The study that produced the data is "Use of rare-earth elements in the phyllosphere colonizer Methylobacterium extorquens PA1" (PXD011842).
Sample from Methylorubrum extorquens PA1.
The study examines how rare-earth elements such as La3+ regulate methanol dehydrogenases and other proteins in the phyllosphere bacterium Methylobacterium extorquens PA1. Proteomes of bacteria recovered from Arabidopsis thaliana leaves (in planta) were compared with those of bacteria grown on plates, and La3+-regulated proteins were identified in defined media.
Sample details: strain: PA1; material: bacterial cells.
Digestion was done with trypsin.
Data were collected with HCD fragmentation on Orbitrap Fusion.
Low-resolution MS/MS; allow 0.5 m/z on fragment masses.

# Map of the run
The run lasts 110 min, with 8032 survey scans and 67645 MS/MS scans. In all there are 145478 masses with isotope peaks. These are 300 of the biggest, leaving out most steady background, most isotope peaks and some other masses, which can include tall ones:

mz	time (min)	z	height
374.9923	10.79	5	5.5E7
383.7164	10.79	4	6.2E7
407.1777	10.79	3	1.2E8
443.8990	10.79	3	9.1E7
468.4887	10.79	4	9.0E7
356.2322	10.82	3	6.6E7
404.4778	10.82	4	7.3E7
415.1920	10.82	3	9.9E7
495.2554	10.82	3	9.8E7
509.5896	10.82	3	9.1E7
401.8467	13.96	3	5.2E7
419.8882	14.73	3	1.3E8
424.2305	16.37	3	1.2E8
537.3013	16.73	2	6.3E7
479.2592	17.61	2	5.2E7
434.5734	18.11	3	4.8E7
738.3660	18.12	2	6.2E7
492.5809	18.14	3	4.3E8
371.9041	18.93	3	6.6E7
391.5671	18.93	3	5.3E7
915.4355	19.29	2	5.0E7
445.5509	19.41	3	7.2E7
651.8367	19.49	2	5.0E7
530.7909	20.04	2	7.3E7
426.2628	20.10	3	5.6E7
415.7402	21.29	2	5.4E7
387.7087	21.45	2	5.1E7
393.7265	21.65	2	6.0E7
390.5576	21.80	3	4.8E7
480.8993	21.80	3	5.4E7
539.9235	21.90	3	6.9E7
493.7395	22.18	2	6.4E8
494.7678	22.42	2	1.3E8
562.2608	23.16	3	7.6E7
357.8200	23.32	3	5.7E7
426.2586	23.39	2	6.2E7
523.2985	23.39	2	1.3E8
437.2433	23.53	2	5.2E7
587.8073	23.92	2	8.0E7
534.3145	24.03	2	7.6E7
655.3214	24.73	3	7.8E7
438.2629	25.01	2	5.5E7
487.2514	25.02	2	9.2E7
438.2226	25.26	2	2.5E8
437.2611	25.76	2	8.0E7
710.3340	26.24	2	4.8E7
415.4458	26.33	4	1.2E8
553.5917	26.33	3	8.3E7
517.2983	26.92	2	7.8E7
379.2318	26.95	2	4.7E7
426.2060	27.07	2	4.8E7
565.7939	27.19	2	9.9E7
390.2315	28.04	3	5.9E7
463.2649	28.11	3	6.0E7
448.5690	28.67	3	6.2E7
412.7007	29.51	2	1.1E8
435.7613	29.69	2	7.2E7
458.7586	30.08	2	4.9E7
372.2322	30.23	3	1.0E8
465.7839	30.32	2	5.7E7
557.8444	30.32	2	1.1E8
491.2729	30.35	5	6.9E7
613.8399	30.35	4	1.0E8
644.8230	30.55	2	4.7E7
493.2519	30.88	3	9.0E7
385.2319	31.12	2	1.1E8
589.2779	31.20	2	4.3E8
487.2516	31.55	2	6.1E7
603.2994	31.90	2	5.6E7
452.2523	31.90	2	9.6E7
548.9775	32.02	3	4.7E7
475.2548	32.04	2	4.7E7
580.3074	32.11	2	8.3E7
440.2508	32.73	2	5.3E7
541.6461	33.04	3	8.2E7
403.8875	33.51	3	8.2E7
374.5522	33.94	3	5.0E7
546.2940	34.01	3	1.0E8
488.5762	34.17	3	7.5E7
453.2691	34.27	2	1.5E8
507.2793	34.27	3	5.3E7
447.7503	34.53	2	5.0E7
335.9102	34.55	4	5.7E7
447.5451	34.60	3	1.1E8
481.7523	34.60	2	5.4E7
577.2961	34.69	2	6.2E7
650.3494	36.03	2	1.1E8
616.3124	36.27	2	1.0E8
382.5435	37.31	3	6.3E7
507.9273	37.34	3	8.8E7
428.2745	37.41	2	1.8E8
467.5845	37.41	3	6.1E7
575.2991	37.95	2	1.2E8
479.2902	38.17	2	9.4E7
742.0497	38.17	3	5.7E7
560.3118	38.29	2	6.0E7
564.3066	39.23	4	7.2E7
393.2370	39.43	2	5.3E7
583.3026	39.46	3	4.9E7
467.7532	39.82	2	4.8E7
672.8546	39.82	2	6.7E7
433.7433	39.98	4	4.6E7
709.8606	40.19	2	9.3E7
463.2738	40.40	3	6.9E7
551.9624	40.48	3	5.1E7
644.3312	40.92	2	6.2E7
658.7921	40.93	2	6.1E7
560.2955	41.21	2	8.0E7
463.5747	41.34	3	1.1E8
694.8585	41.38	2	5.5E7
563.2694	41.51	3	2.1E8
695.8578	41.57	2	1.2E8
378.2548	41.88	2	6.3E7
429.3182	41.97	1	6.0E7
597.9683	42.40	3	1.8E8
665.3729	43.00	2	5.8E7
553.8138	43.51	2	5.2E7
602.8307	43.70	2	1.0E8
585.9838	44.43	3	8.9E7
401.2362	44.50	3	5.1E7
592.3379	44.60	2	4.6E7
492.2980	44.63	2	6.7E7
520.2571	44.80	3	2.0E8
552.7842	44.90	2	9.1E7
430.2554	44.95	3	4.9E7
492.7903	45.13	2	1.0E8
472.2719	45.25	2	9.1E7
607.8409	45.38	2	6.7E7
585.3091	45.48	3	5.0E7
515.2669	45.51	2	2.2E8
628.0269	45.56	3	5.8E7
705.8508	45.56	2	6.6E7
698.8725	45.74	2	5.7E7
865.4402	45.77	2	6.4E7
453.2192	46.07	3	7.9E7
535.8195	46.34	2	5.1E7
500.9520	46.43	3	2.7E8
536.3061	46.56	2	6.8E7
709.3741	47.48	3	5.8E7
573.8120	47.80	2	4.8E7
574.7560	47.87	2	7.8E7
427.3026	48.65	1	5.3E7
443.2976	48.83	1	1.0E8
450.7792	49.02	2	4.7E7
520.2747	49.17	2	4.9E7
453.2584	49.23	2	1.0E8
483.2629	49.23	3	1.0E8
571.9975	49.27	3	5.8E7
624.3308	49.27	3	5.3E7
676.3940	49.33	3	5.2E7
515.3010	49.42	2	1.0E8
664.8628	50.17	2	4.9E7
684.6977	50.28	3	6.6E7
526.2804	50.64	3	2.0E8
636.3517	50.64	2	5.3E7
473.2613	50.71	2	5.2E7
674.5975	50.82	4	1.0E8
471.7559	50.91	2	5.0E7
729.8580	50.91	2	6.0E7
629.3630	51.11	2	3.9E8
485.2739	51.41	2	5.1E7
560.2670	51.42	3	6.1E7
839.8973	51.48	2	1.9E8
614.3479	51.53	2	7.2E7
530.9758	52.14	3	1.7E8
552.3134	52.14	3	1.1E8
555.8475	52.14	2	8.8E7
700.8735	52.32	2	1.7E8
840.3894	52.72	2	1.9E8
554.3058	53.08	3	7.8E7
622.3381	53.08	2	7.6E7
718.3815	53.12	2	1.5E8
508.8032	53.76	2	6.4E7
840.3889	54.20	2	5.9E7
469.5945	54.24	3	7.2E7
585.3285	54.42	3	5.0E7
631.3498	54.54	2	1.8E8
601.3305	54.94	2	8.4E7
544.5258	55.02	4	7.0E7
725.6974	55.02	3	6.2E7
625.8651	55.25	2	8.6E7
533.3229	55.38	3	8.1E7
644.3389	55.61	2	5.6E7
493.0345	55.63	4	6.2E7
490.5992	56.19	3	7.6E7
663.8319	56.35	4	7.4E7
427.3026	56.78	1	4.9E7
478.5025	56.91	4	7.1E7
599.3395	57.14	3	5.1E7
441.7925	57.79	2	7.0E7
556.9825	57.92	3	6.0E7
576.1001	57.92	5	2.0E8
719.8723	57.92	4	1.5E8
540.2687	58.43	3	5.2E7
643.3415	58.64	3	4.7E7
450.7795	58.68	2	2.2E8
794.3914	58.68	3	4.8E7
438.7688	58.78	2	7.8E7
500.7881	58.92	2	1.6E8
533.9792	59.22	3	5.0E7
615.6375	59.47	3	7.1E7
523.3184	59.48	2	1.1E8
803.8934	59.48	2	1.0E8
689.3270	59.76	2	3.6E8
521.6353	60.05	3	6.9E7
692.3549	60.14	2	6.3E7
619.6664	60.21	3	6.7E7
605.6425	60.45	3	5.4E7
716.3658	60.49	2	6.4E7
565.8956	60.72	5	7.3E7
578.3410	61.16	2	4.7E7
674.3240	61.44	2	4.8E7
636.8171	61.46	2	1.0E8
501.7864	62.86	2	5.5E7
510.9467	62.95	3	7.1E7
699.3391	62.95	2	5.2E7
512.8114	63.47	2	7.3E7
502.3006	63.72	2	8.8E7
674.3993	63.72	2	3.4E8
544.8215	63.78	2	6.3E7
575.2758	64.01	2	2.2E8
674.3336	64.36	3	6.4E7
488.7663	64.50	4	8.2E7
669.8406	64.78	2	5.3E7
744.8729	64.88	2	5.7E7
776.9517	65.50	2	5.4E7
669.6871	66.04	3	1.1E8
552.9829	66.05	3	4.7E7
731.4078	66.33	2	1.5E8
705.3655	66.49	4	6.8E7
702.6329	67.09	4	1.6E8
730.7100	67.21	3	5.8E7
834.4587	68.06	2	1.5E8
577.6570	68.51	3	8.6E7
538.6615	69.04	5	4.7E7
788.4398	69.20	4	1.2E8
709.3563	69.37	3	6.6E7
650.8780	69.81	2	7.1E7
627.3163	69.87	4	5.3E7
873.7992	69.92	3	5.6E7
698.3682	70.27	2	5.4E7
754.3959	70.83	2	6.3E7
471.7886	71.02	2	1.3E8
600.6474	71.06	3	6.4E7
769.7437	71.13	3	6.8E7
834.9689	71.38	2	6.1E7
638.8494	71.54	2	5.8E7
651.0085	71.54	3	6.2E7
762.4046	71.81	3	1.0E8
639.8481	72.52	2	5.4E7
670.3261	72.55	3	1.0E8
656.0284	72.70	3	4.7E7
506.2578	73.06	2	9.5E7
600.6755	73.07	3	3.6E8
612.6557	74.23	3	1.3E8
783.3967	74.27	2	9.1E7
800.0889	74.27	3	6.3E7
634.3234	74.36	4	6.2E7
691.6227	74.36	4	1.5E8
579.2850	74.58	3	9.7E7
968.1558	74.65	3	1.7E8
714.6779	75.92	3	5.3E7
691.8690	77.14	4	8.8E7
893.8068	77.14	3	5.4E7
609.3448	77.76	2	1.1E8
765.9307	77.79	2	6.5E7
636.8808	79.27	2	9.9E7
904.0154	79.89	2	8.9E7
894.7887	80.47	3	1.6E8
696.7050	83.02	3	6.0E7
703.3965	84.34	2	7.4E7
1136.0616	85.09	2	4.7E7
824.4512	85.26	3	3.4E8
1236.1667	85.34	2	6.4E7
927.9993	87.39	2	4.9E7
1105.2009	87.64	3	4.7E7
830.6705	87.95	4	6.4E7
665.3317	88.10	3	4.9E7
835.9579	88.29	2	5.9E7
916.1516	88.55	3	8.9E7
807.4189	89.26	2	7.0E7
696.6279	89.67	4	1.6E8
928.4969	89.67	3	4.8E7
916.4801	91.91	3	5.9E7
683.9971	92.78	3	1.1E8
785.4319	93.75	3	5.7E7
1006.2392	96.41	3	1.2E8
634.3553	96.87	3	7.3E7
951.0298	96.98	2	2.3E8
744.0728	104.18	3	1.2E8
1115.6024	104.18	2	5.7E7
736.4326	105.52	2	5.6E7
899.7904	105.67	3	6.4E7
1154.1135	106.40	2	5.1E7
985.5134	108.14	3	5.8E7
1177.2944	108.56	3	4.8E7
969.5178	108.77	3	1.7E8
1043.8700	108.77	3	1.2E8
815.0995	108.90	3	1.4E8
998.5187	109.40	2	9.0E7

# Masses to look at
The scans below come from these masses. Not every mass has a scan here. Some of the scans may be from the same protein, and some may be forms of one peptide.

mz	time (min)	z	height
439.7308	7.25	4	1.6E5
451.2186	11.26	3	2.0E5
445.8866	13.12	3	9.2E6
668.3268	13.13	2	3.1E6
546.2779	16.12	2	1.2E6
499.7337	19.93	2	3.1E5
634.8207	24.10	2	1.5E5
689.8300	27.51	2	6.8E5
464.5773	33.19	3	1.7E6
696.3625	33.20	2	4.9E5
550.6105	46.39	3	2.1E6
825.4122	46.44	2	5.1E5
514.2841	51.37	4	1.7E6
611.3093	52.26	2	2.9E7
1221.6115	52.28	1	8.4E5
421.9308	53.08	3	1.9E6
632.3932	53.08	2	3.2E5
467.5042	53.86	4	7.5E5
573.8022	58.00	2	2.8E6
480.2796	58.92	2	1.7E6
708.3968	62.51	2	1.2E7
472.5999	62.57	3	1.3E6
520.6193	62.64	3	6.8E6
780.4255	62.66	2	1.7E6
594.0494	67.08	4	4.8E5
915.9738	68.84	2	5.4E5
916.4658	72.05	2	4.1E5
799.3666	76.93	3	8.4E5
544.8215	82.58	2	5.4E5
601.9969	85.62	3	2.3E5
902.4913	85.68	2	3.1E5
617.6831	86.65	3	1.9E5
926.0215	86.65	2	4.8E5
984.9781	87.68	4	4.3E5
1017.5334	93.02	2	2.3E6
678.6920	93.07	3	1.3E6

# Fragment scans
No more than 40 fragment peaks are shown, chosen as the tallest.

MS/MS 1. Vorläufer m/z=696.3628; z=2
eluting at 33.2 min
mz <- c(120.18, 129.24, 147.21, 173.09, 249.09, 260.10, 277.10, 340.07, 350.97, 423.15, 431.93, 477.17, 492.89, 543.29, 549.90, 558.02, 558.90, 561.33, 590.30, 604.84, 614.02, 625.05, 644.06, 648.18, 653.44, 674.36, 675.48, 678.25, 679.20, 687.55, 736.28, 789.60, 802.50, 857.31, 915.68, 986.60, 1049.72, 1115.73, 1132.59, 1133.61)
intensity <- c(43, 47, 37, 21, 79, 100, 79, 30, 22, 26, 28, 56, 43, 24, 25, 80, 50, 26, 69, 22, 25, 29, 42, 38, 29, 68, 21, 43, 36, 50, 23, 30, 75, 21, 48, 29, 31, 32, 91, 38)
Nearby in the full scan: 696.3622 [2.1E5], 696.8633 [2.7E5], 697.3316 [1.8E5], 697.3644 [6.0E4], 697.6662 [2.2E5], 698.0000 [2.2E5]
Annotated peaks: 260.10 (y2), 1132.59 (b11), 277.10 (b2), 249.09 (a2), 802.50 (y8), 590.30 (b5), 674.36 (y7), 477.17 (b4), 687.55 (parent-H2O^2), 915.68 (y9), 129.24 (y1-H2O), 1133.61 (b11 13C), 147.21 (y1), 1115.73 (y11), 986.60 (y10), 614.02 (y12-H2O^2), 543.29 (y6-NH3), 675.48 (y7 13C)
Best hit: FEEALKNGAGDLK, secure, 99%

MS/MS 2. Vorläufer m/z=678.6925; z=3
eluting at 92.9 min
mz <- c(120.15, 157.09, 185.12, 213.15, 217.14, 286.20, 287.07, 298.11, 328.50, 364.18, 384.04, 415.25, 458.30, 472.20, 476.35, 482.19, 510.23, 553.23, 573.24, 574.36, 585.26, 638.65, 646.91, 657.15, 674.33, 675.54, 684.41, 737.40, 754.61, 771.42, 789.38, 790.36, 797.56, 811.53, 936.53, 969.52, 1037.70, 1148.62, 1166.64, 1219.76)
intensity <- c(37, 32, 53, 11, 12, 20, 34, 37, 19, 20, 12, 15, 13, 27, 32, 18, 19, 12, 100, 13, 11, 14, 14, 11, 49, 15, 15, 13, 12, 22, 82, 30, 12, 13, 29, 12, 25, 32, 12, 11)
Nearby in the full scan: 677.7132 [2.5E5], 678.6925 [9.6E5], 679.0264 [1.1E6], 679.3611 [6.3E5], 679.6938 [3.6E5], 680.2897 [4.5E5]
Annotated peaks: 573.24 (y5), 789.38 (y7), 185.12 (b2), 674.33 (y6), 120.15 (F immonium), 298.11 (b3), 287.07 (y5^2), 476.35 (y4), 157.09 (a2 or y1-H2O), 790.36 (y7 13C), 936.53 (y8), 1037.70 (y9), 510.23 (y9-H2O^2), 684.41 (b7), 574.36 (y5 13C), 458.30 (y4-H2O), 797.56 (b8), 1166.64 (y10)
Best hit: LAIVGETLAETFDTPAMVR, secure, 99%

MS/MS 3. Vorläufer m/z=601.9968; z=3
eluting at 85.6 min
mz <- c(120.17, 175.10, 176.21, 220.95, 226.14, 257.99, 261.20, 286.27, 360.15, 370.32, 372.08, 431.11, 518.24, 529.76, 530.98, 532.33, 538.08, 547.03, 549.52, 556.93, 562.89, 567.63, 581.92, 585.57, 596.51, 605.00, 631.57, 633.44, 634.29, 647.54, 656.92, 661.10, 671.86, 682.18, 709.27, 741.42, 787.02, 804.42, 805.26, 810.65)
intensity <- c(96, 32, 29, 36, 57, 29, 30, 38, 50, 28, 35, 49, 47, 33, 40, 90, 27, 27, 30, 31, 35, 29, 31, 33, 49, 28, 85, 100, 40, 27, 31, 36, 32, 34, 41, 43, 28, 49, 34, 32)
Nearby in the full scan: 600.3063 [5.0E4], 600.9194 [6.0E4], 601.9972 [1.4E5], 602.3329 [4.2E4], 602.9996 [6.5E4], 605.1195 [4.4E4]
Annotated peaks: 633.44 (y6), 120.17 (F immonium), 532.33 (y5), 360.15 (y3), 431.11 (y4), 741.42 (b7), 634.29 (y6 13C), 529.76 (b10^2), 175.10 (y1)
Best hit: FTPQPGIFLGLTTAANR, probable, 90%

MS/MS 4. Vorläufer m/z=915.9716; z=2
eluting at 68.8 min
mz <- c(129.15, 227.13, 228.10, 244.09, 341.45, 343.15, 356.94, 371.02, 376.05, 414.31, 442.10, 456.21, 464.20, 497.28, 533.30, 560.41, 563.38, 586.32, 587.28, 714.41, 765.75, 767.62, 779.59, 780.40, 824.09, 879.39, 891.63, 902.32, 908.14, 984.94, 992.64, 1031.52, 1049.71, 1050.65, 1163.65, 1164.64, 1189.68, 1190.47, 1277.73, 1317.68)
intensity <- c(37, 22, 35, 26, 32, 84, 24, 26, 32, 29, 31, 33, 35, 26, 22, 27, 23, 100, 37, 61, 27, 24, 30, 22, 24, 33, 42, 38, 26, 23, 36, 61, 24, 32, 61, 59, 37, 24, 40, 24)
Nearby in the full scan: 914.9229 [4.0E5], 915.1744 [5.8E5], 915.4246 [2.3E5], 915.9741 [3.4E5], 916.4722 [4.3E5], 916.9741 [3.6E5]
Annotated peaks: 343.15 (b3), 1163.65 (y11), 992.64 (y9), 228.10 (b2), 464.20 (y4), 442.10 (b4), 779.59 (y7), 414.31 (a4), 1049.71 (y10), 563.38 (y5)
Best hit: VQDVLLNGNVSEVASMR, secure, 99%

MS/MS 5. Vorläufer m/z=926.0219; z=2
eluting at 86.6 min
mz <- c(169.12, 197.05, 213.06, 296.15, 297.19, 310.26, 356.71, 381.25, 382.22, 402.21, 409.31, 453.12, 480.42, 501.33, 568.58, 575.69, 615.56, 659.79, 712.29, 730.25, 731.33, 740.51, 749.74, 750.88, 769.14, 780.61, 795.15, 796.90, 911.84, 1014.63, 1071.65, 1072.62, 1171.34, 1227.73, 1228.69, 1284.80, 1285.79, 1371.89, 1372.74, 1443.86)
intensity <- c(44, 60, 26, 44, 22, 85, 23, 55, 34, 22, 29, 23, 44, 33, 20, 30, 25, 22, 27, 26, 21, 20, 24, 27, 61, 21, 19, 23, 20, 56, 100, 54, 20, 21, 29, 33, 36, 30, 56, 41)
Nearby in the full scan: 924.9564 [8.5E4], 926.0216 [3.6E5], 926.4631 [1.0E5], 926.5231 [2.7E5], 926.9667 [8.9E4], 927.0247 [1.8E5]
Annotated peaks: 1071.65 (y11), 197.05 (b2), 1014.63 (y10), 1072.62 (y11 13C), 296.15 (b3), 480.42 (b5), 169.12 (a2), 1284.80 (y14), 501.33 (y5), 1371.89 (y15), 409.31 (b4), 402.21 (y4), 780.61 (b9), 1227.73 (y13)
Best hit: VPVIASGGVGGLDDLVAGVR, secure, 99%

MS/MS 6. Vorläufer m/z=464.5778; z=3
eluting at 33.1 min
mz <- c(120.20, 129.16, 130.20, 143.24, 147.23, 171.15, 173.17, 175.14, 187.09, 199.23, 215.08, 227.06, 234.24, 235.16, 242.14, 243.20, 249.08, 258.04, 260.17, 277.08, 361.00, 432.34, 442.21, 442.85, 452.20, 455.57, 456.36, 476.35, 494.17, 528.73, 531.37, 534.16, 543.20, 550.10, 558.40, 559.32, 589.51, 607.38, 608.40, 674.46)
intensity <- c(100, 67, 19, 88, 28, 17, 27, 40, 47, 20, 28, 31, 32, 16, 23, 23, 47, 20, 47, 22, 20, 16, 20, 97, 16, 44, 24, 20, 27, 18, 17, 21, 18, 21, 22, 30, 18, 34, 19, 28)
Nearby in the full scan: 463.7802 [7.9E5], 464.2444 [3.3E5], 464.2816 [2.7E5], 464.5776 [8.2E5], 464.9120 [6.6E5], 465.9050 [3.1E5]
The same neutral mass as scan 1, at another charge and at about the same time. Recurring here: scan 1's b2, y1, y2 and y7.
Annotated peaks: 120.20 (F immonium), 129.16 (y1-H2O), 249.08 (a2), 260.17 (y2), 674.46 (y7), 147.23 (y1), 494.17 (y10^2), 242.14 (y2-H2O), 277.08 (b2), 432.34 (y4)
Best hit: FEEALKNGAGDLK, secure, 99%

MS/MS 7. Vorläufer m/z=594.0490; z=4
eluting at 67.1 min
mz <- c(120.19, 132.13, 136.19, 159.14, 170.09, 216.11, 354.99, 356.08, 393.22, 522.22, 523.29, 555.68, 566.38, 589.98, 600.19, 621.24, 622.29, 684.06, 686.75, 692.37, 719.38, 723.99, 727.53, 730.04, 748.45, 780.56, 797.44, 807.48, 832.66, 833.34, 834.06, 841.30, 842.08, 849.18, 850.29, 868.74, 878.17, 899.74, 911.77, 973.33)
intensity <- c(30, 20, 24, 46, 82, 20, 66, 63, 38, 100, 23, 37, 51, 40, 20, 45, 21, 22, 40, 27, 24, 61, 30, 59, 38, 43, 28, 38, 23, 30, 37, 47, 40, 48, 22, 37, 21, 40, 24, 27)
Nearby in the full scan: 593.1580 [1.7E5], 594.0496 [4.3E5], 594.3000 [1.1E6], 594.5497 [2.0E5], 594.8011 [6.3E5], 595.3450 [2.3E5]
Annotated peaks: 522.22 (y4), 730.04 (y20^3), 566.38 (y16^3), 849.18 (y16^2), 841.30 (b15^2), 159.14 (W immonium), 621.24 (y5), 780.56 (y15^2), 686.75 (y19^3), 899.74 (y17^2), 393.22 (y3), 807.48 (y7), 727.53 (b13^2), 120.19 (F immonium), 973.33 (y18^2), 692.37 (y6), 523.29 (y4 13C), 832.66 (b15-H2O^2), 622.29 (y5 13C), 600.19 (y17^3 or b10^2)
Best hit: WEIFTHGGRNPTGIDAVEFAR, secure, 99%

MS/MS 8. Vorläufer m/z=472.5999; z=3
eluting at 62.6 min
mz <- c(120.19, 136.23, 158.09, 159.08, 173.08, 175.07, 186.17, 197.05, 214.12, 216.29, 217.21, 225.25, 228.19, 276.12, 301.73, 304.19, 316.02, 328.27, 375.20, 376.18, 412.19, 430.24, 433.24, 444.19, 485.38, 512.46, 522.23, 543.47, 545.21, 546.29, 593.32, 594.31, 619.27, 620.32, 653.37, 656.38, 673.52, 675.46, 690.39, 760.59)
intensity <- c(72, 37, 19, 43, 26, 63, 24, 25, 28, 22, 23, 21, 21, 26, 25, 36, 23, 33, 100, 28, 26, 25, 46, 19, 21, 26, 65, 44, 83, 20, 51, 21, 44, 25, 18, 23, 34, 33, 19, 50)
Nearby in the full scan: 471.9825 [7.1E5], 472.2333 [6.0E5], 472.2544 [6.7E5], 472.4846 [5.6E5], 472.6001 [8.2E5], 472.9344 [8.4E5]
Annotated peaks: 375.20 (y3), 545.21 (y5), 175.07 (y1), 760.59 (y7), 543.47 (b5), 673.52 (y6), 376.18 (y3 13C), 412.19 (b4-H2O), 276.12 (y2), 512.46 (b10-H2O^2), 430.24 (b4), 316.02 (b3), 217.21 (b2), 656.38 (b6), 546.29 (y5 13C), 158.09 (y1-NH3)
Best hit: SEVNLLSQAVVTR, secure, 99%

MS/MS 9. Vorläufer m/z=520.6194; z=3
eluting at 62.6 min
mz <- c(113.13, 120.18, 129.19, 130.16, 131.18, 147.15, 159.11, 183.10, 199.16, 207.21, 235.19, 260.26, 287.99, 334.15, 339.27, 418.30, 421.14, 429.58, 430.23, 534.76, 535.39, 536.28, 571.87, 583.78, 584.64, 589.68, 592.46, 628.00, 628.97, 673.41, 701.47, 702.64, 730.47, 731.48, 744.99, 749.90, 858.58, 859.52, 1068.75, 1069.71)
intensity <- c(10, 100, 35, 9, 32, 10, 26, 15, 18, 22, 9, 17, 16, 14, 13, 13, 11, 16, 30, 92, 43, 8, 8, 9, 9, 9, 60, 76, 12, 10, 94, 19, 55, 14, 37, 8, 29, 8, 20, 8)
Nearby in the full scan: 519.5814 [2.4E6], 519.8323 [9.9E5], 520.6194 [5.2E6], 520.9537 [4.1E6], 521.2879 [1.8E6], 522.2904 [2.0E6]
Annotated peaks: 120.18 (F immonium), 701.47 (y14^2), 534.76 (y11^2), 628.00 (y13^2), 592.46 (y12^2), 730.47 (y8), 744.99 (y15^2), 129.19 (y1-H2O), 131.18 (a2), 430.23 (y4 or y9^2), 858.58 (y9), 159.11 (b2), 1068.75 (y11), 260.26 (y2), 731.48 (y8 13C), 673.41 (y7), 147.15 (y1), 1069.71 (y11 13C), 859.52 (y9 13C)
Best hit: ASFADPLKGGADGLLK, secure, 99%

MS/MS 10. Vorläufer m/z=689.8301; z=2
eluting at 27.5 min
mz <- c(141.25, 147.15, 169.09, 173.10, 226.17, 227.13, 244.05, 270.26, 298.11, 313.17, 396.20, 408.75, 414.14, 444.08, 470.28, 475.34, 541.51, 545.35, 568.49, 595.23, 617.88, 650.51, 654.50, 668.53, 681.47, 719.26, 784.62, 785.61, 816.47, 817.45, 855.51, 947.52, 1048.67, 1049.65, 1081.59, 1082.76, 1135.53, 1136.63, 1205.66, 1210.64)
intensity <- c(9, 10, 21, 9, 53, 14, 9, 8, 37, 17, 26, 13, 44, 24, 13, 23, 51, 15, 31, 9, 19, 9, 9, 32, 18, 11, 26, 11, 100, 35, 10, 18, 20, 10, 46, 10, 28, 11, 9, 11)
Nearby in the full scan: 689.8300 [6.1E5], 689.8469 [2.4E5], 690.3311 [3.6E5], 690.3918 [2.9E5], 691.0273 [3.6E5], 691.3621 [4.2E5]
Annotated peaks: 816.47 (y7), 226.17 (b2-H2O), 414.14 (b4-H2O), 817.45 (y7 13C), 568.49 (y10^2), 1135.53 (y10), 475.34 (y4), 1048.67 (y9), 617.88 (y11^2), 947.52 (y8), 313.17 (b3-H2O), 545.35 (b5-H2O), 408.75 (y7^2), 1136.63 (y10 13C), 147.15 (y1), 1049.65 (y9 13C), 244.05 (b2)
Best hit: [Carbamyl]-TVSTMPEDKAEK, probable, 85%

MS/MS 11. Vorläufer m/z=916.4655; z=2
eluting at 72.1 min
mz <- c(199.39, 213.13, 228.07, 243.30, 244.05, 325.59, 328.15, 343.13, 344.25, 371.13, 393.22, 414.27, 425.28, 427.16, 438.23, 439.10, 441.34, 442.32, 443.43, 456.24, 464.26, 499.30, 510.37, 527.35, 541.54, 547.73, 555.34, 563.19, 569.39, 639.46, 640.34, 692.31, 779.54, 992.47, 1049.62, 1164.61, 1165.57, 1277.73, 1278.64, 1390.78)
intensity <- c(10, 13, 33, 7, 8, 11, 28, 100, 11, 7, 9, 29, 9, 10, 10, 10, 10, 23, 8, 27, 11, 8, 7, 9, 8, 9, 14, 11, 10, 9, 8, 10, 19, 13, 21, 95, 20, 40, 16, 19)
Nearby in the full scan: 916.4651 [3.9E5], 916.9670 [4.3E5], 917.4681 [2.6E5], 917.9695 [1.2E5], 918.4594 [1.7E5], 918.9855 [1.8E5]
Against scan 4, the neutral mass is about 0.99 Da heavier. Recurring here: scan 4's b2, b3, b4, y4, y5, y7, y9 and y10.
Annotated peaks: 343.13 (b3), 1164.61 (y11), 1277.73 (y12), 228.07 (b2), 414.27 (a4), 442.32 (b4), 1049.62 (y10), 1165.57 (y11 13C), 779.54 (y7), 1390.78 (y13), 1278.64 (y12 13C), 555.34 (b5), 992.47 (y9), 563.19 (y5), 464.26 (y4), 692.31 (y6), 639.46 (y12^2), 393.22 (y3), 527.35 (a5), 425.28 (b4-NH3), 443.43 (b4 13C)
Best hit: VQDVLLN[Deamidated]GNVSEVASMR, secure, 99%

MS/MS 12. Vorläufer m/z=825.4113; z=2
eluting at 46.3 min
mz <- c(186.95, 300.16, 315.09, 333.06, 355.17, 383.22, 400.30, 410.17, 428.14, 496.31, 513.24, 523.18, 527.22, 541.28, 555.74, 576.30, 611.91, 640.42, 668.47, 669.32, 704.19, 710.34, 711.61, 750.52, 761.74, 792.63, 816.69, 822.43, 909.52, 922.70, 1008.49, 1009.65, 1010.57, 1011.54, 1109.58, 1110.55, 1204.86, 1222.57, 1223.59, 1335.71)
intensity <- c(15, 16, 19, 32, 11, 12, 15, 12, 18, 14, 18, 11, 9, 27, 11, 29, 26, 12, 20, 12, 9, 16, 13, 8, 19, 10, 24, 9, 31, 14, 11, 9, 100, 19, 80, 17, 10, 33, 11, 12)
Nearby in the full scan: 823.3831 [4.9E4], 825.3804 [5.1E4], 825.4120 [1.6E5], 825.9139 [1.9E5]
Annotated peaks: 1010.57 (y9), 1109.58 (y10), 1222.57 (y11), 333.06 (y3), 909.52 (y8), 576.30 (y5), 541.28 (b6), 611.91 (y11^2), 816.69 (parent-H2O^2), 668.47 (y12^2), 315.09 (b4), 1011.54 (y9 13C), 513.24 (a6), 428.14 (b5), 1110.55 (y10 13C), 400.30 (a5), 410.17 (b5-H2O), 1335.71 (y12), 640.42 (b7), 1223.59 (y11 13C), 523.18 (b6-H2O), 555.74 (y10^2), 822.43 (y7)
Best hit: GAGELLVTSMDKDGTR, secure, 99%

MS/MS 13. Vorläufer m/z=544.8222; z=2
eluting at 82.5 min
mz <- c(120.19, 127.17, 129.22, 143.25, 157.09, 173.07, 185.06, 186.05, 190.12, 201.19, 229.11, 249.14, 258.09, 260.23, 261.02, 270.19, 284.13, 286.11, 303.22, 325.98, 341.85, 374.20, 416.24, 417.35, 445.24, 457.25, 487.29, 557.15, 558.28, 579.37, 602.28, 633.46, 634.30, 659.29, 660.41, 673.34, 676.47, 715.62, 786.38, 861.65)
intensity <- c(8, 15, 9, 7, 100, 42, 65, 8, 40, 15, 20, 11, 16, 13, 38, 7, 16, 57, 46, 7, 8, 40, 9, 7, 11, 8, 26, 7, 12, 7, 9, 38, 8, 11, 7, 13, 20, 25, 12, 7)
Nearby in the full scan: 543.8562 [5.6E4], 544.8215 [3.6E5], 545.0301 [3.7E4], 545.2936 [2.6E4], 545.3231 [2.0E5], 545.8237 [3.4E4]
Annotated peaks: none made
Best hit: none found

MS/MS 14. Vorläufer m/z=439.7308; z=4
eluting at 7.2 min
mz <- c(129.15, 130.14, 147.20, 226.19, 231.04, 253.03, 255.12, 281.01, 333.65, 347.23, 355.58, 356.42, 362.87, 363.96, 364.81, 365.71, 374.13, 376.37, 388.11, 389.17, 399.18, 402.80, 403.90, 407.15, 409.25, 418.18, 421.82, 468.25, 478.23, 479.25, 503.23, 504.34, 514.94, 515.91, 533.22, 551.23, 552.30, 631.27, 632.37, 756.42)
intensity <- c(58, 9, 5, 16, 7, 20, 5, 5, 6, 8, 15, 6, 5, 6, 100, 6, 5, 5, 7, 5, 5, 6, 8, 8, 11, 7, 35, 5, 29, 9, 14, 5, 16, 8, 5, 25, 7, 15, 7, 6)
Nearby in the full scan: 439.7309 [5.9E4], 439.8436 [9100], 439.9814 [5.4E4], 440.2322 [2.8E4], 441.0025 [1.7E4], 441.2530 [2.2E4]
Annotated peaks: none made
Best hit: no reliable match

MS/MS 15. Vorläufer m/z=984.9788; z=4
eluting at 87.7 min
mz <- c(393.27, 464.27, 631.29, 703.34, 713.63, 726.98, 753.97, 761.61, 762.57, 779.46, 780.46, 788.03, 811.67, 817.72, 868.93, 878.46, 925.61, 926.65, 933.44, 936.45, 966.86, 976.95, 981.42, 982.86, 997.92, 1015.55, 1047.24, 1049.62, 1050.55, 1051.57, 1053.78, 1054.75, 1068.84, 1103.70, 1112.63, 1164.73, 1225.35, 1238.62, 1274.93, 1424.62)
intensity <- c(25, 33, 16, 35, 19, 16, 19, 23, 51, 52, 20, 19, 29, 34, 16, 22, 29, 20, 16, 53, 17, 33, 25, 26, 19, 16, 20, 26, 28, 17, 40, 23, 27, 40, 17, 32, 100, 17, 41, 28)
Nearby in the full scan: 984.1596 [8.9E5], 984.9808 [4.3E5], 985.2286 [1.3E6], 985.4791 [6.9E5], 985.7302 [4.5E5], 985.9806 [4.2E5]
Compared with scan 4, the neutral mass is about 2105.96 Da heavier. Shared peaks include that scan's y4, y7 and y10.
Annotated peaks: 1225.35 (b23^2), 779.46 (y7), 762.57 (b14^2), 1274.93 (b24^2), 1103.70 (b21^2), 1053.78 (b30^3 or b20^2), 703.34 (b20^3), 464.27 (y4), 1424.62 (b13), 1049.62 (y10), 982.86 (b28^3), 393.27 (y3), 878.46 (y8), 780.46 (y7 13C), 868.93 (b16^2), 631.29 (b12^2)
Best hit: VSNKDGDDSEVDYVVNAGNKVQDVLLNGNVSEVASMR, secure, 99%

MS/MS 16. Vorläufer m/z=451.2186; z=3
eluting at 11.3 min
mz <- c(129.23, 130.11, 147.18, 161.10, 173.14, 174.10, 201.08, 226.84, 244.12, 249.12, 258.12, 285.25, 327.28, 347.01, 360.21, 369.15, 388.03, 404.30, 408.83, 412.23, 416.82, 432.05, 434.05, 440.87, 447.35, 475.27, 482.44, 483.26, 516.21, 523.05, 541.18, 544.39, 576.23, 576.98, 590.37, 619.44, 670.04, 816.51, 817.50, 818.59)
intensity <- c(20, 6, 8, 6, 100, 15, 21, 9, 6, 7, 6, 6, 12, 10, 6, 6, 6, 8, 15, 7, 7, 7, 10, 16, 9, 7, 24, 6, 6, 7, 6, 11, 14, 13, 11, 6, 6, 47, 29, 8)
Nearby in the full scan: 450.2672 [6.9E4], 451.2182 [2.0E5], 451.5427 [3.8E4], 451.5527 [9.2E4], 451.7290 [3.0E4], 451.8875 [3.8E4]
Relative to scan 10, this peptide measures about 27.01 Da lighter. Shared peaks include that scan's y1, y4, y7 and y7^2.
Annotated peaks: 173.14 (a2), 816.51 (y7), 817.50 (y7 13C), 482.44 (y8^2), 201.08 (b2), 129.23 (y1-H2O), 408.83 (y7^2), 576.23 (y10^2), 590.37 (y5), 347.01 (y3), 147.18 (y1), 475.27 (y4), 360.21 (y6^2), 258.12 (y2-H2O)
Best hit: TVSTM[Oxidation]PEDKAEK, secure, 99%

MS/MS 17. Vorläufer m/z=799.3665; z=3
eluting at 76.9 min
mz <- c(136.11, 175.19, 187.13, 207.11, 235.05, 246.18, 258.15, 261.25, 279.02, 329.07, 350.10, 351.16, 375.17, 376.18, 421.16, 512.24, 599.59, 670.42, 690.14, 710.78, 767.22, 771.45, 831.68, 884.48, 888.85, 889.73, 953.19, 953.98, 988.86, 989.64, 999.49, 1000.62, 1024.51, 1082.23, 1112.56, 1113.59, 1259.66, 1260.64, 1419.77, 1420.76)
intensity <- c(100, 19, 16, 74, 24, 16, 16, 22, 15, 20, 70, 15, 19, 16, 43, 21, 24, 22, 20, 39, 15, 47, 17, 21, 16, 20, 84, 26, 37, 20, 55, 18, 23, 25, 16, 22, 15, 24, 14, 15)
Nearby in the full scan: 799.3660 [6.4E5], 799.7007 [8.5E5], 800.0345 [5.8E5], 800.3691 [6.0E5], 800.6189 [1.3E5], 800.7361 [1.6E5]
Annotated peaks: 136.11 (Y immonium), 953.19 (y17^2), 207.11 (a2), 350.10 (b3), 999.49 (y9), 771.45 (y7), 421.16 (b4), 710.78 (y12^2), 988.86 (y18^2), 235.05 (b2), 670.42 (y6), 884.48 (y8), 512.24 (y4), 375.17 (y3), 175.19 (y1), 1000.62 (y9 13C), 831.68 (y14^2), 888.85 (y15^2), 1112.56 (y10), 246.18 (y2), 1420.76 (y12 13C), 351.16 (b3 13C), 1259.66 (y11), 767.22 (y13^2), 1419.77 (y12)
Best hit: AYDAAGADELC[Carbamidomethyl]FLDITASHEAR, secure, 99%

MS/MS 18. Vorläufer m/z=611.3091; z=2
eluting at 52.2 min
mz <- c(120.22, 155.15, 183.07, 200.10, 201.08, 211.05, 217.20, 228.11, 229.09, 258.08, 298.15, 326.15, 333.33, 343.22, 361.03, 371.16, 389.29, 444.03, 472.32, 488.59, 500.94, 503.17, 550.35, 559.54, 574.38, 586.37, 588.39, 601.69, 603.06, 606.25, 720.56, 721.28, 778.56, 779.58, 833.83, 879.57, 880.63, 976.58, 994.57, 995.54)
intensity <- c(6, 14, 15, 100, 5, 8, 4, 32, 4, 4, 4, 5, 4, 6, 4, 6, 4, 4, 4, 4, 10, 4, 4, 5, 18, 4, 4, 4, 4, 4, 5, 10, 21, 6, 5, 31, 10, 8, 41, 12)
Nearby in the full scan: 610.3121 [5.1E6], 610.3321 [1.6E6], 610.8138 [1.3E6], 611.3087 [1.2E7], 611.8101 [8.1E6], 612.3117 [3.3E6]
Annotated peaks: 200.10 (a2), 994.57 (y10), 228.11 (b2), 879.57 (y9), 778.56 (y8), 574.38 (y6), 995.54 (y10 13C), 880.63 (y9 13C), 721.28 (y7), 500.94 (b5), 211.05 (b2-NH3), 976.58 (y10-H2O), 371.16 (y3-H2O), 120.22 (F immonium), 779.58 (y8 13C), 343.22 (b3), 326.15 (b3-NH3), 258.08 (y2-H2O), 389.29 (y3)
Best hit: NLDTGFGGALEK, secure, 99%

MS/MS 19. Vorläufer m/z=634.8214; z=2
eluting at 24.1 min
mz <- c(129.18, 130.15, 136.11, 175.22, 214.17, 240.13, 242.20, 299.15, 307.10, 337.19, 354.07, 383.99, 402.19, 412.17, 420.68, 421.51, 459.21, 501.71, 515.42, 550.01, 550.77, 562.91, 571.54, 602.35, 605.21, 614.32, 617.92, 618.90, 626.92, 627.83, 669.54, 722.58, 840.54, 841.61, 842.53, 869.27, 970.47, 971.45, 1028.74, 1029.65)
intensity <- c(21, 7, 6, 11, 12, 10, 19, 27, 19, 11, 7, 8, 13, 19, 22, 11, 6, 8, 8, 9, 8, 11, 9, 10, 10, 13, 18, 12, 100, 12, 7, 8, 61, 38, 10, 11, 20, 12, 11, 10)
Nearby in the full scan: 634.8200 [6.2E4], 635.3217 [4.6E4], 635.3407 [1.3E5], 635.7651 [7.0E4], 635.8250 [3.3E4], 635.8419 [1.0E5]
Annotated peaks: none made
Best hit: unknown

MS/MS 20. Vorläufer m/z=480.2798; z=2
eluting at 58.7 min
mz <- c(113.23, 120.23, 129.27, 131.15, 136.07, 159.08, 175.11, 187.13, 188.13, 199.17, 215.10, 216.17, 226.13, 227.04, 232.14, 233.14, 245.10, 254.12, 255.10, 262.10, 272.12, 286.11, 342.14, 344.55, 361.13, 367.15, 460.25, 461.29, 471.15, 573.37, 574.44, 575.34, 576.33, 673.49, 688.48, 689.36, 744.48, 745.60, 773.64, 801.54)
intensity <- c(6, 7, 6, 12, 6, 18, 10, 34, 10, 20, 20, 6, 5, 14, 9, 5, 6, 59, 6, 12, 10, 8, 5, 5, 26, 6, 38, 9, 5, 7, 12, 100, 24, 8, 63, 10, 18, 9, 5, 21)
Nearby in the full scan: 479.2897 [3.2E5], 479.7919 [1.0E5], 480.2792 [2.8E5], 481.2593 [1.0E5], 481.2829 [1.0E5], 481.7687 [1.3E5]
Annotated peaks: 575.34 (y5), 688.48 (y6), 254.12 (b3-H2O), 460.25 (y4), 361.13 (y3), 576.33 (y5 13C), 801.54 (y7), 159.08 (b2), 262.10 (y2), 131.15 (a2), 175.11 (y1), 689.36 (y6 13C), 272.12 (b3), 461.29 (y4 13C), 245.10 (y2-NH3), 367.15 (b4-H2O)
Best hit: GTLLDVVSR, secure, 99%

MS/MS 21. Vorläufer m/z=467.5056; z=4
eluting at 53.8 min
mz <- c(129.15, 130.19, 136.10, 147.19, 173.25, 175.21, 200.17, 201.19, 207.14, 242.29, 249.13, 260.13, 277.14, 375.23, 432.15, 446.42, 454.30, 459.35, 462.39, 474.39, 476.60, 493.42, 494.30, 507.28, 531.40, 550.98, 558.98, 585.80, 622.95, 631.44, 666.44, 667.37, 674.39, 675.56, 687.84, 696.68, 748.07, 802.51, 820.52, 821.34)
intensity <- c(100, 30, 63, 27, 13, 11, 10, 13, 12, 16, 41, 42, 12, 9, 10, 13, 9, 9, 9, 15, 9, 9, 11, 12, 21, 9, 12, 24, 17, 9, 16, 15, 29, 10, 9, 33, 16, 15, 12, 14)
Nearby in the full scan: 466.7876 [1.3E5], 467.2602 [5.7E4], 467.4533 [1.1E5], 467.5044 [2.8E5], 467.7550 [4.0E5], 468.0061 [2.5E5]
Relative to scan 6, the neutral mass is about 475.28 Da heavier. The peaks in common include that scan's y1, y2, y4 and y7.
Annotated peaks: 129.15 (y1-H2O), 136.10 (Y immonium), 260.13 (y2), 249.13 (a2), 696.68 (y13^2), 674.39 (y7), 147.19 (y1), 622.95 (y12^2), 242.29 (y2-H2O), 802.51 (y8), 277.14 (b2), 432.15 (y4), 675.56 (y7 13C), 375.23 (y3)
Best hit: LYAKFEEALKNGAGDLK, secure, 99%

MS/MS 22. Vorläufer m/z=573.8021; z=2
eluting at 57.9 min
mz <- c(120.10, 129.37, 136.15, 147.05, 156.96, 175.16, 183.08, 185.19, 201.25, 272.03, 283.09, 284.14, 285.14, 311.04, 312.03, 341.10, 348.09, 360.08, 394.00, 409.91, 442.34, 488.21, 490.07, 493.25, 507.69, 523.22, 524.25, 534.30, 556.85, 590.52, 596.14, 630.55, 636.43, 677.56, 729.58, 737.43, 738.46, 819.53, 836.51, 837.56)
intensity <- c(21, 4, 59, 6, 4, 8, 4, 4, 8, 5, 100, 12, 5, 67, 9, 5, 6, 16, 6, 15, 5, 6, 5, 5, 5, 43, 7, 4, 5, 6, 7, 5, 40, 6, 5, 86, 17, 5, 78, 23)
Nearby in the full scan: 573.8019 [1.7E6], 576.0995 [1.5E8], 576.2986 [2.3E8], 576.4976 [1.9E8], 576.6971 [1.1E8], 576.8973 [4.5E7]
Annotated peaks: 283.09 (a2), 737.43 (y6), 836.51 (y7), 311.04 (b2), 523.22 (y4), 636.43 (y5), 837.56 (y7 13C), 120.10 (F immonium), 738.46 (y6 13C), 360.08 (y3), 409.91 (y7-H2O^2 or b3), 175.16 (y1), 524.25 (y4 13C), 819.53 (y7-NH3), 493.25 (b4-H2O)
Best hit: YFVTLYANR, secure, 99%

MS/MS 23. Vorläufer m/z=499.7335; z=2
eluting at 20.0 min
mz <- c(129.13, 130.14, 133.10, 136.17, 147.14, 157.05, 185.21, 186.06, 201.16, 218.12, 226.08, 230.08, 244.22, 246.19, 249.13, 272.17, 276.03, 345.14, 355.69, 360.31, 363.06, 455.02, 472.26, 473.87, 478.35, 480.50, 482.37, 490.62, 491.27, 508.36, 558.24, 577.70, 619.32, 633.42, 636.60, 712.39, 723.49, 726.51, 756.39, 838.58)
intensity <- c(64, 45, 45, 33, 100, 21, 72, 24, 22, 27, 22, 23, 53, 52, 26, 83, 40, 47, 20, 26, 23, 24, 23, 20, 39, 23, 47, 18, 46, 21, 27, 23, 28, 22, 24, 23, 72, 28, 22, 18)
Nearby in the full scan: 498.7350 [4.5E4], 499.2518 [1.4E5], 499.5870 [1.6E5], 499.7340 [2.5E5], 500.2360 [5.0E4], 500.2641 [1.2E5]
Annotated peaks: 147.14 (y1), 723.49 (y6), 129.13 (y1-H2O), 246.19 (y2), 345.14 (y3 or b3-H2O), 133.10 (a1), 276.03 (b2), 136.17 (Y immonium), 619.32 (y5-NH3), 636.60 (y5), 363.06 (b3), 508.36 (y4), 838.58 (y7), 490.62 (parent-H2O^2)
Best hit: C[Carbamidomethyl]DSQYVVK, secure, 99%

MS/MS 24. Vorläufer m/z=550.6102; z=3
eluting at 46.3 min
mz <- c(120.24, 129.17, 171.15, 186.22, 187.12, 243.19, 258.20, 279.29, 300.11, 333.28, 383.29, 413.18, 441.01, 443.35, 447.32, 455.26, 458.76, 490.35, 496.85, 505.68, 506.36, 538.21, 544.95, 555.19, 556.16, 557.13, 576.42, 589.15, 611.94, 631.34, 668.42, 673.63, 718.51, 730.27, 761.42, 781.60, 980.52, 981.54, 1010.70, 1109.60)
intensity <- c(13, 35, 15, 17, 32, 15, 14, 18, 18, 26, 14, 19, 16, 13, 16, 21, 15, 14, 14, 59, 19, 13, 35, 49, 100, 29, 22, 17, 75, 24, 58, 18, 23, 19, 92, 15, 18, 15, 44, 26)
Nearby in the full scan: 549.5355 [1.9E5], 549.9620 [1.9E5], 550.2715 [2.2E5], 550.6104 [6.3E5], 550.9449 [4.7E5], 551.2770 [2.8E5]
Same neutral mass as scan 12, in a different charge state and at about the same time. Shared peaks include that scan's y3, y5, y9, y10, y11^2 and y12^2.
Annotated peaks: 761.42 (y14^2), 611.94 (y11^2), 505.68 (y9^2), 668.42 (y12^2), 555.19 (y10^2), 1010.70 (y9), 129.17 (b2), 544.95 (parent-H2O^3), 1109.60 (y10), 333.28 (y3), 576.42 (y5), 455.26 (y8^2), 186.22 (b3), 496.85 (y9-H2O^2), 258.20 (y2-H2O), 538.21 (b11^2)
Best hit: GAGELLVTSMDKDGTR, secure, 99%

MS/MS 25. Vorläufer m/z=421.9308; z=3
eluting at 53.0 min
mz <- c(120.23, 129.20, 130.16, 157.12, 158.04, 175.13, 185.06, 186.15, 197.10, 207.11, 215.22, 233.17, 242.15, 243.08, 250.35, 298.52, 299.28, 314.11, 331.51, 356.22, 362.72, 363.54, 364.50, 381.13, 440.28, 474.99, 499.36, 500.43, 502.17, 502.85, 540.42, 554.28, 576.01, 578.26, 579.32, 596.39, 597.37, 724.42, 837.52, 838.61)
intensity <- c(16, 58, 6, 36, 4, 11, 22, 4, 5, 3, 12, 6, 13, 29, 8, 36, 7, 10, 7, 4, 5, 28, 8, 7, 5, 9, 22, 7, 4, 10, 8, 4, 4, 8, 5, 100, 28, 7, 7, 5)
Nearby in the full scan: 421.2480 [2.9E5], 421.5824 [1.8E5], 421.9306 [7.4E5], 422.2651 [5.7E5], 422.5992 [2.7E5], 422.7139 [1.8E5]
Annotated peaks: 596.39 (y6), 298.52 (y6^2), 157.12 (a2 or y1-H2O), 597.37 (y6 13C), 499.36 (y5), 185.06 (b2), 242.15 (y7^3), 175.13 (y1), 474.99 (y9-H2O^2), 250.35 (y5^2), 500.43 (y5 13C), 724.42 (y7), 837.52 (y8), 362.72 (y7^2), 838.61 (y8 13C), 576.01 (y11^2)
Best hit: LALELKPPGVAR, secure, 99%

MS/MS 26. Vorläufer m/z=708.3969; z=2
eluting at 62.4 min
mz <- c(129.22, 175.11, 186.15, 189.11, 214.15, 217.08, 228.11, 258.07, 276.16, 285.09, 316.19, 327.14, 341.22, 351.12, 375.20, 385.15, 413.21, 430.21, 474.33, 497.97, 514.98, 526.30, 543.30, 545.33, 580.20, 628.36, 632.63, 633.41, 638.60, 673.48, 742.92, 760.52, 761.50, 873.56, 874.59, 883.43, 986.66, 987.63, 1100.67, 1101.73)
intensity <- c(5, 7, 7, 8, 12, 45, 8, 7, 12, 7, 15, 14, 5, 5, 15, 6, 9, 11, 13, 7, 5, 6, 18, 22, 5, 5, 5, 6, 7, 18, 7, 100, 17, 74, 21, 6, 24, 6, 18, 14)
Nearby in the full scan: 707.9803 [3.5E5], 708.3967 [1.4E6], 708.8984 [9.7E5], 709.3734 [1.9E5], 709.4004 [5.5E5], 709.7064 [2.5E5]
Same neutral mass as scan 8, in a different charge state and at about the same time. The peaks in common include scan 8's b4, b5, y1, y2, y3, y5, y6 and y7.
Annotated peaks: 760.52 (y7), 873.56 (y8), 217.08 (b2), 986.66 (y9), 545.33 (y5), 874.59 (y8 13C), 673.48 (y6), 543.30 (b5), 1100.67 (y10), 761.50 (y7 13C), 375.20 (y3), 316.19 (b3), 1101.73 (y10 13C), 474.33 (y4), 276.16 (y2), 430.21 (b4), 413.21 (b4-NH3), 189.11 (a2), 175.11 (y1), 526.30 (b5-NH3), 987.63 (y9 13C), 628.36 (a6)
Best hit: SEVNLLSQAVVTR, secure, 99%

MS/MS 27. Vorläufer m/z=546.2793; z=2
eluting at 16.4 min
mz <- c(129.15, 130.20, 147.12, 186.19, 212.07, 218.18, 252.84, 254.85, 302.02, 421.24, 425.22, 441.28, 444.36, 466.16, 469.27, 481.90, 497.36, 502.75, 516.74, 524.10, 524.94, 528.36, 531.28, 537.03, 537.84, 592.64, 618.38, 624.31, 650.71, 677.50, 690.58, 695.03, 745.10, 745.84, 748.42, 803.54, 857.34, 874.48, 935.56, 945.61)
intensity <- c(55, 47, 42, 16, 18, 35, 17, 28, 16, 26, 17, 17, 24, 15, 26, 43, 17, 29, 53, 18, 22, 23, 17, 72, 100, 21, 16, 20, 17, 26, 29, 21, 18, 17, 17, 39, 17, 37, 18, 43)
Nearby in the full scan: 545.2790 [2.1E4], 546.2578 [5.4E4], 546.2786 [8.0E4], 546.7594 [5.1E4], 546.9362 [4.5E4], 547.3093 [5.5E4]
Annotated peaks: 537.03 (parent-H2O^2), 129.15 (y1-H2O), 481.90 (y9^2), 945.61 (b9), 147.12 (y1), 803.54 (b7), 874.48 (b8), 218.18 (y2), 690.58 (b6), 857.34 (b8-NH3)
Best hit: ERTDGMLAAK, secure, 98%

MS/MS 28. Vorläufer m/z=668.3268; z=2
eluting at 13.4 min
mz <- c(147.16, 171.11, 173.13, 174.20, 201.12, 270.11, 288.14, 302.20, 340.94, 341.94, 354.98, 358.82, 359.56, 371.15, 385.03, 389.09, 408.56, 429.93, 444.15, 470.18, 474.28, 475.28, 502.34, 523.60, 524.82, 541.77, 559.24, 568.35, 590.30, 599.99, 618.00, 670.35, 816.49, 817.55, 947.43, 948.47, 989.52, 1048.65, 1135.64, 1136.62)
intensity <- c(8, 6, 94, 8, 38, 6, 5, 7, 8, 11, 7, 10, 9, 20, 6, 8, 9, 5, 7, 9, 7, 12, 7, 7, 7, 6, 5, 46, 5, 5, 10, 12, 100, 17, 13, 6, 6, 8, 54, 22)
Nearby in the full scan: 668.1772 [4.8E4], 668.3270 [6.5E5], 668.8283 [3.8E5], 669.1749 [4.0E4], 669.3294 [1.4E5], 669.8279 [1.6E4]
Compared with scan 16, this peptide measures about 15.99 Da lighter. The peaks in common include scan 16's b2, y1, y4, y5, y7 and y7^2. Moved by the same mass, divided by the ion's charge: scan 16's y8^2 to 474.28, y10^2 to 568.35.
Annotated peaks: 816.49 (y7), 173.13 (a2), 1135.64 (y10), 568.35 (y10^2), 201.12 (b2), 1136.62 (y10 13C), 371.15 (b4-H2O), 817.55 (y7 13C), 947.43 (y8), 475.28 (y4), 618.00 (y11^2), 408.56 (y7^2), 147.16 (y1), 389.09 (b4), 1048.65 (y9), 474.28 (y8^2), 524.82 (y9^2), 502.34 (b5-H2O), 989.52 (b9), 948.47 (y8 13C), 270.11 (b3-H2O), 590.30 (y5), 559.24 (y10-H2O^2), 288.14 (b3)
Best hit: TVSTMPEDKAEK, secure, 99%

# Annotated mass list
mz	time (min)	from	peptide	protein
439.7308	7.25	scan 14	unlabelled	-
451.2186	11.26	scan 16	TVSTM[Oxidation]PEDKAEK	DUF2059 domain-containing protein (A0A1S1NYZ1)
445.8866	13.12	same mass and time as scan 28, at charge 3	TVSTMPEDKAEK	DUF2059 domain-containing protein (A0A1S1NYZ1)
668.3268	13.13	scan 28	TVSTMPEDKAEK	DUF2059 domain-containing protein (A0A1S1NYZ1)
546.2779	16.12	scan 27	ERTDGMLAAK	Toluene tolerance protein (A0A1S1P7T9)
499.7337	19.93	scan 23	C[Carbamidomethyl]DSQYVVK	rnhA
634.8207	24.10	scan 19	unlabelled	-
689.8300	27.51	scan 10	[Carbamyl]-TVSTMPEDKAEK	DUF2059 domain-containing protein (A0A1S1NYZ1)
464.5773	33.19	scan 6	FEEALKNGAGDLK	Toluene tolerance protein (A0A1S1P7T9)
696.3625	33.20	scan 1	FEEALKNGAGDLK	Toluene tolerance protein (A0A1S1P7T9)
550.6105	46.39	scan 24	GAGELLVTSMDKDGTR	hisF
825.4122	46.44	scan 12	GAGELLVTSMDKDGTR	hisF
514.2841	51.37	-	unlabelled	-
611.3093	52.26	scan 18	NLDTGFGGALEK	DUF2059 domain-containing protein (A0A1S1NYZ1)
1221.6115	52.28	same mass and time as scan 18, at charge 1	NLDTGFGGALEK	DUF2059 domain-containing protein (A0A1S1NYZ1)
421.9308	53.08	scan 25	LALELKPPGVAR	rnhA
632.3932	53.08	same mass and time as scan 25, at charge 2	LALELKPPGVAR	rnhA
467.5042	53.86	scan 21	LYAKFEEALKNGAGDLK	Toluene tolerance protein (A0A1S1P7T9)
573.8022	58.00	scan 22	YFVTLYANR	Toluene tolerance protein (A0A1S1P7T9)
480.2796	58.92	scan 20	GTLLDVVSR	hisF
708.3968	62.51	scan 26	SEVNLLSQAVVTR	DUF2059 domain-containing protein (A0A1S1NYZ1)
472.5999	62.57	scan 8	SEVNLLSQAVVTR	DUF2059 domain-containing protein (A0A1S1NYZ1)
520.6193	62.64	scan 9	ASFADPLKGGADGLLK	Toluene tolerance protein (A0A1S1P7T9)
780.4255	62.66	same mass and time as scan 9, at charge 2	ASFADPLKGGADGLLK	Toluene tolerance protein (A0A1S1P7T9)
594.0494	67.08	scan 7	WEIFTHGGRNPTGIDAVEFAR	hisF
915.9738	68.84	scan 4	VQDVLLNGNVSEVASMR	Toluene tolerance protein (A0A1S1P7T9)
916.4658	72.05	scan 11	VQDVLLN[Deamidated]GNVSEVASMR	Toluene tolerance protein (A0A1S1P7T9)
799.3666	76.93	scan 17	AYDAAGADELC[Carbamidomethyl]FLDITASHEAR	hisF
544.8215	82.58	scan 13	unlabelled	-
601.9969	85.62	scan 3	FTPQPGIFLGLTTAANR	TIGR02302 family protein (B7KV09)
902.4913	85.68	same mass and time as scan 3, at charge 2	FTPQPGIFLGLTTAANR	TIGR02302 family protein (B7KV09)
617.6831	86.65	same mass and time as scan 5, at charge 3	VPVIASGGVGGLDDLVAGVR	hisF
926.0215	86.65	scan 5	VPVIASGGVGGLDDLVAGVR	hisF
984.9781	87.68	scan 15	VSNKDGDDSEVDYVVNAGNKVQDVLLNGNVSEVASMR	Toluene tolerance protein (A0A1S1P7T9)
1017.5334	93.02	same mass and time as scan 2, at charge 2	LAIVGETLAETFDTPAMVR	Toluene tolerance protein (A0A1S1P7T9)
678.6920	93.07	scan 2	LAIVGETLAETFDTPAMVR	Toluene tolerance protein (A0A1S1P7T9)

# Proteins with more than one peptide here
- Scans 1, 2, 4, 6, 9, 11, 15, 21, 22 and 27: 8 peptides of Toluene tolerance protein (BK022_15505, A0A1S1P7T9, Methylorubrum extorquens). These scans cover residues 39-55, 58-76, 101-109, 137-189 and 193-202 of its 207 residues.
- Scans 5, 7, 12, 17, 20 and 24: 5 peptides of Imidazole glycerol phosphate synthase subunit HisF (hisF, A9W5U0, Methylorubrum extorquens). These scans cover residues 38-68, 143-163, 169-184 and 201-220 of its 258 residues.
- Scans 8, 10, 16, 18, 26 and 28: 3 peptides of DUF2059 domain-containing protein (BK022_15545, A0A1S1NYZ1, Methylorubrum extorquens). These scans cover residues 43-66 and 123-135 of its 165 residues.
- Scans 23 and 25: 2 peptides of Ribonuclease H (rnhA, A9W185, Methylorubrum extorquens). These scans cover residues 70-77 and 208-219 of its 228 residues.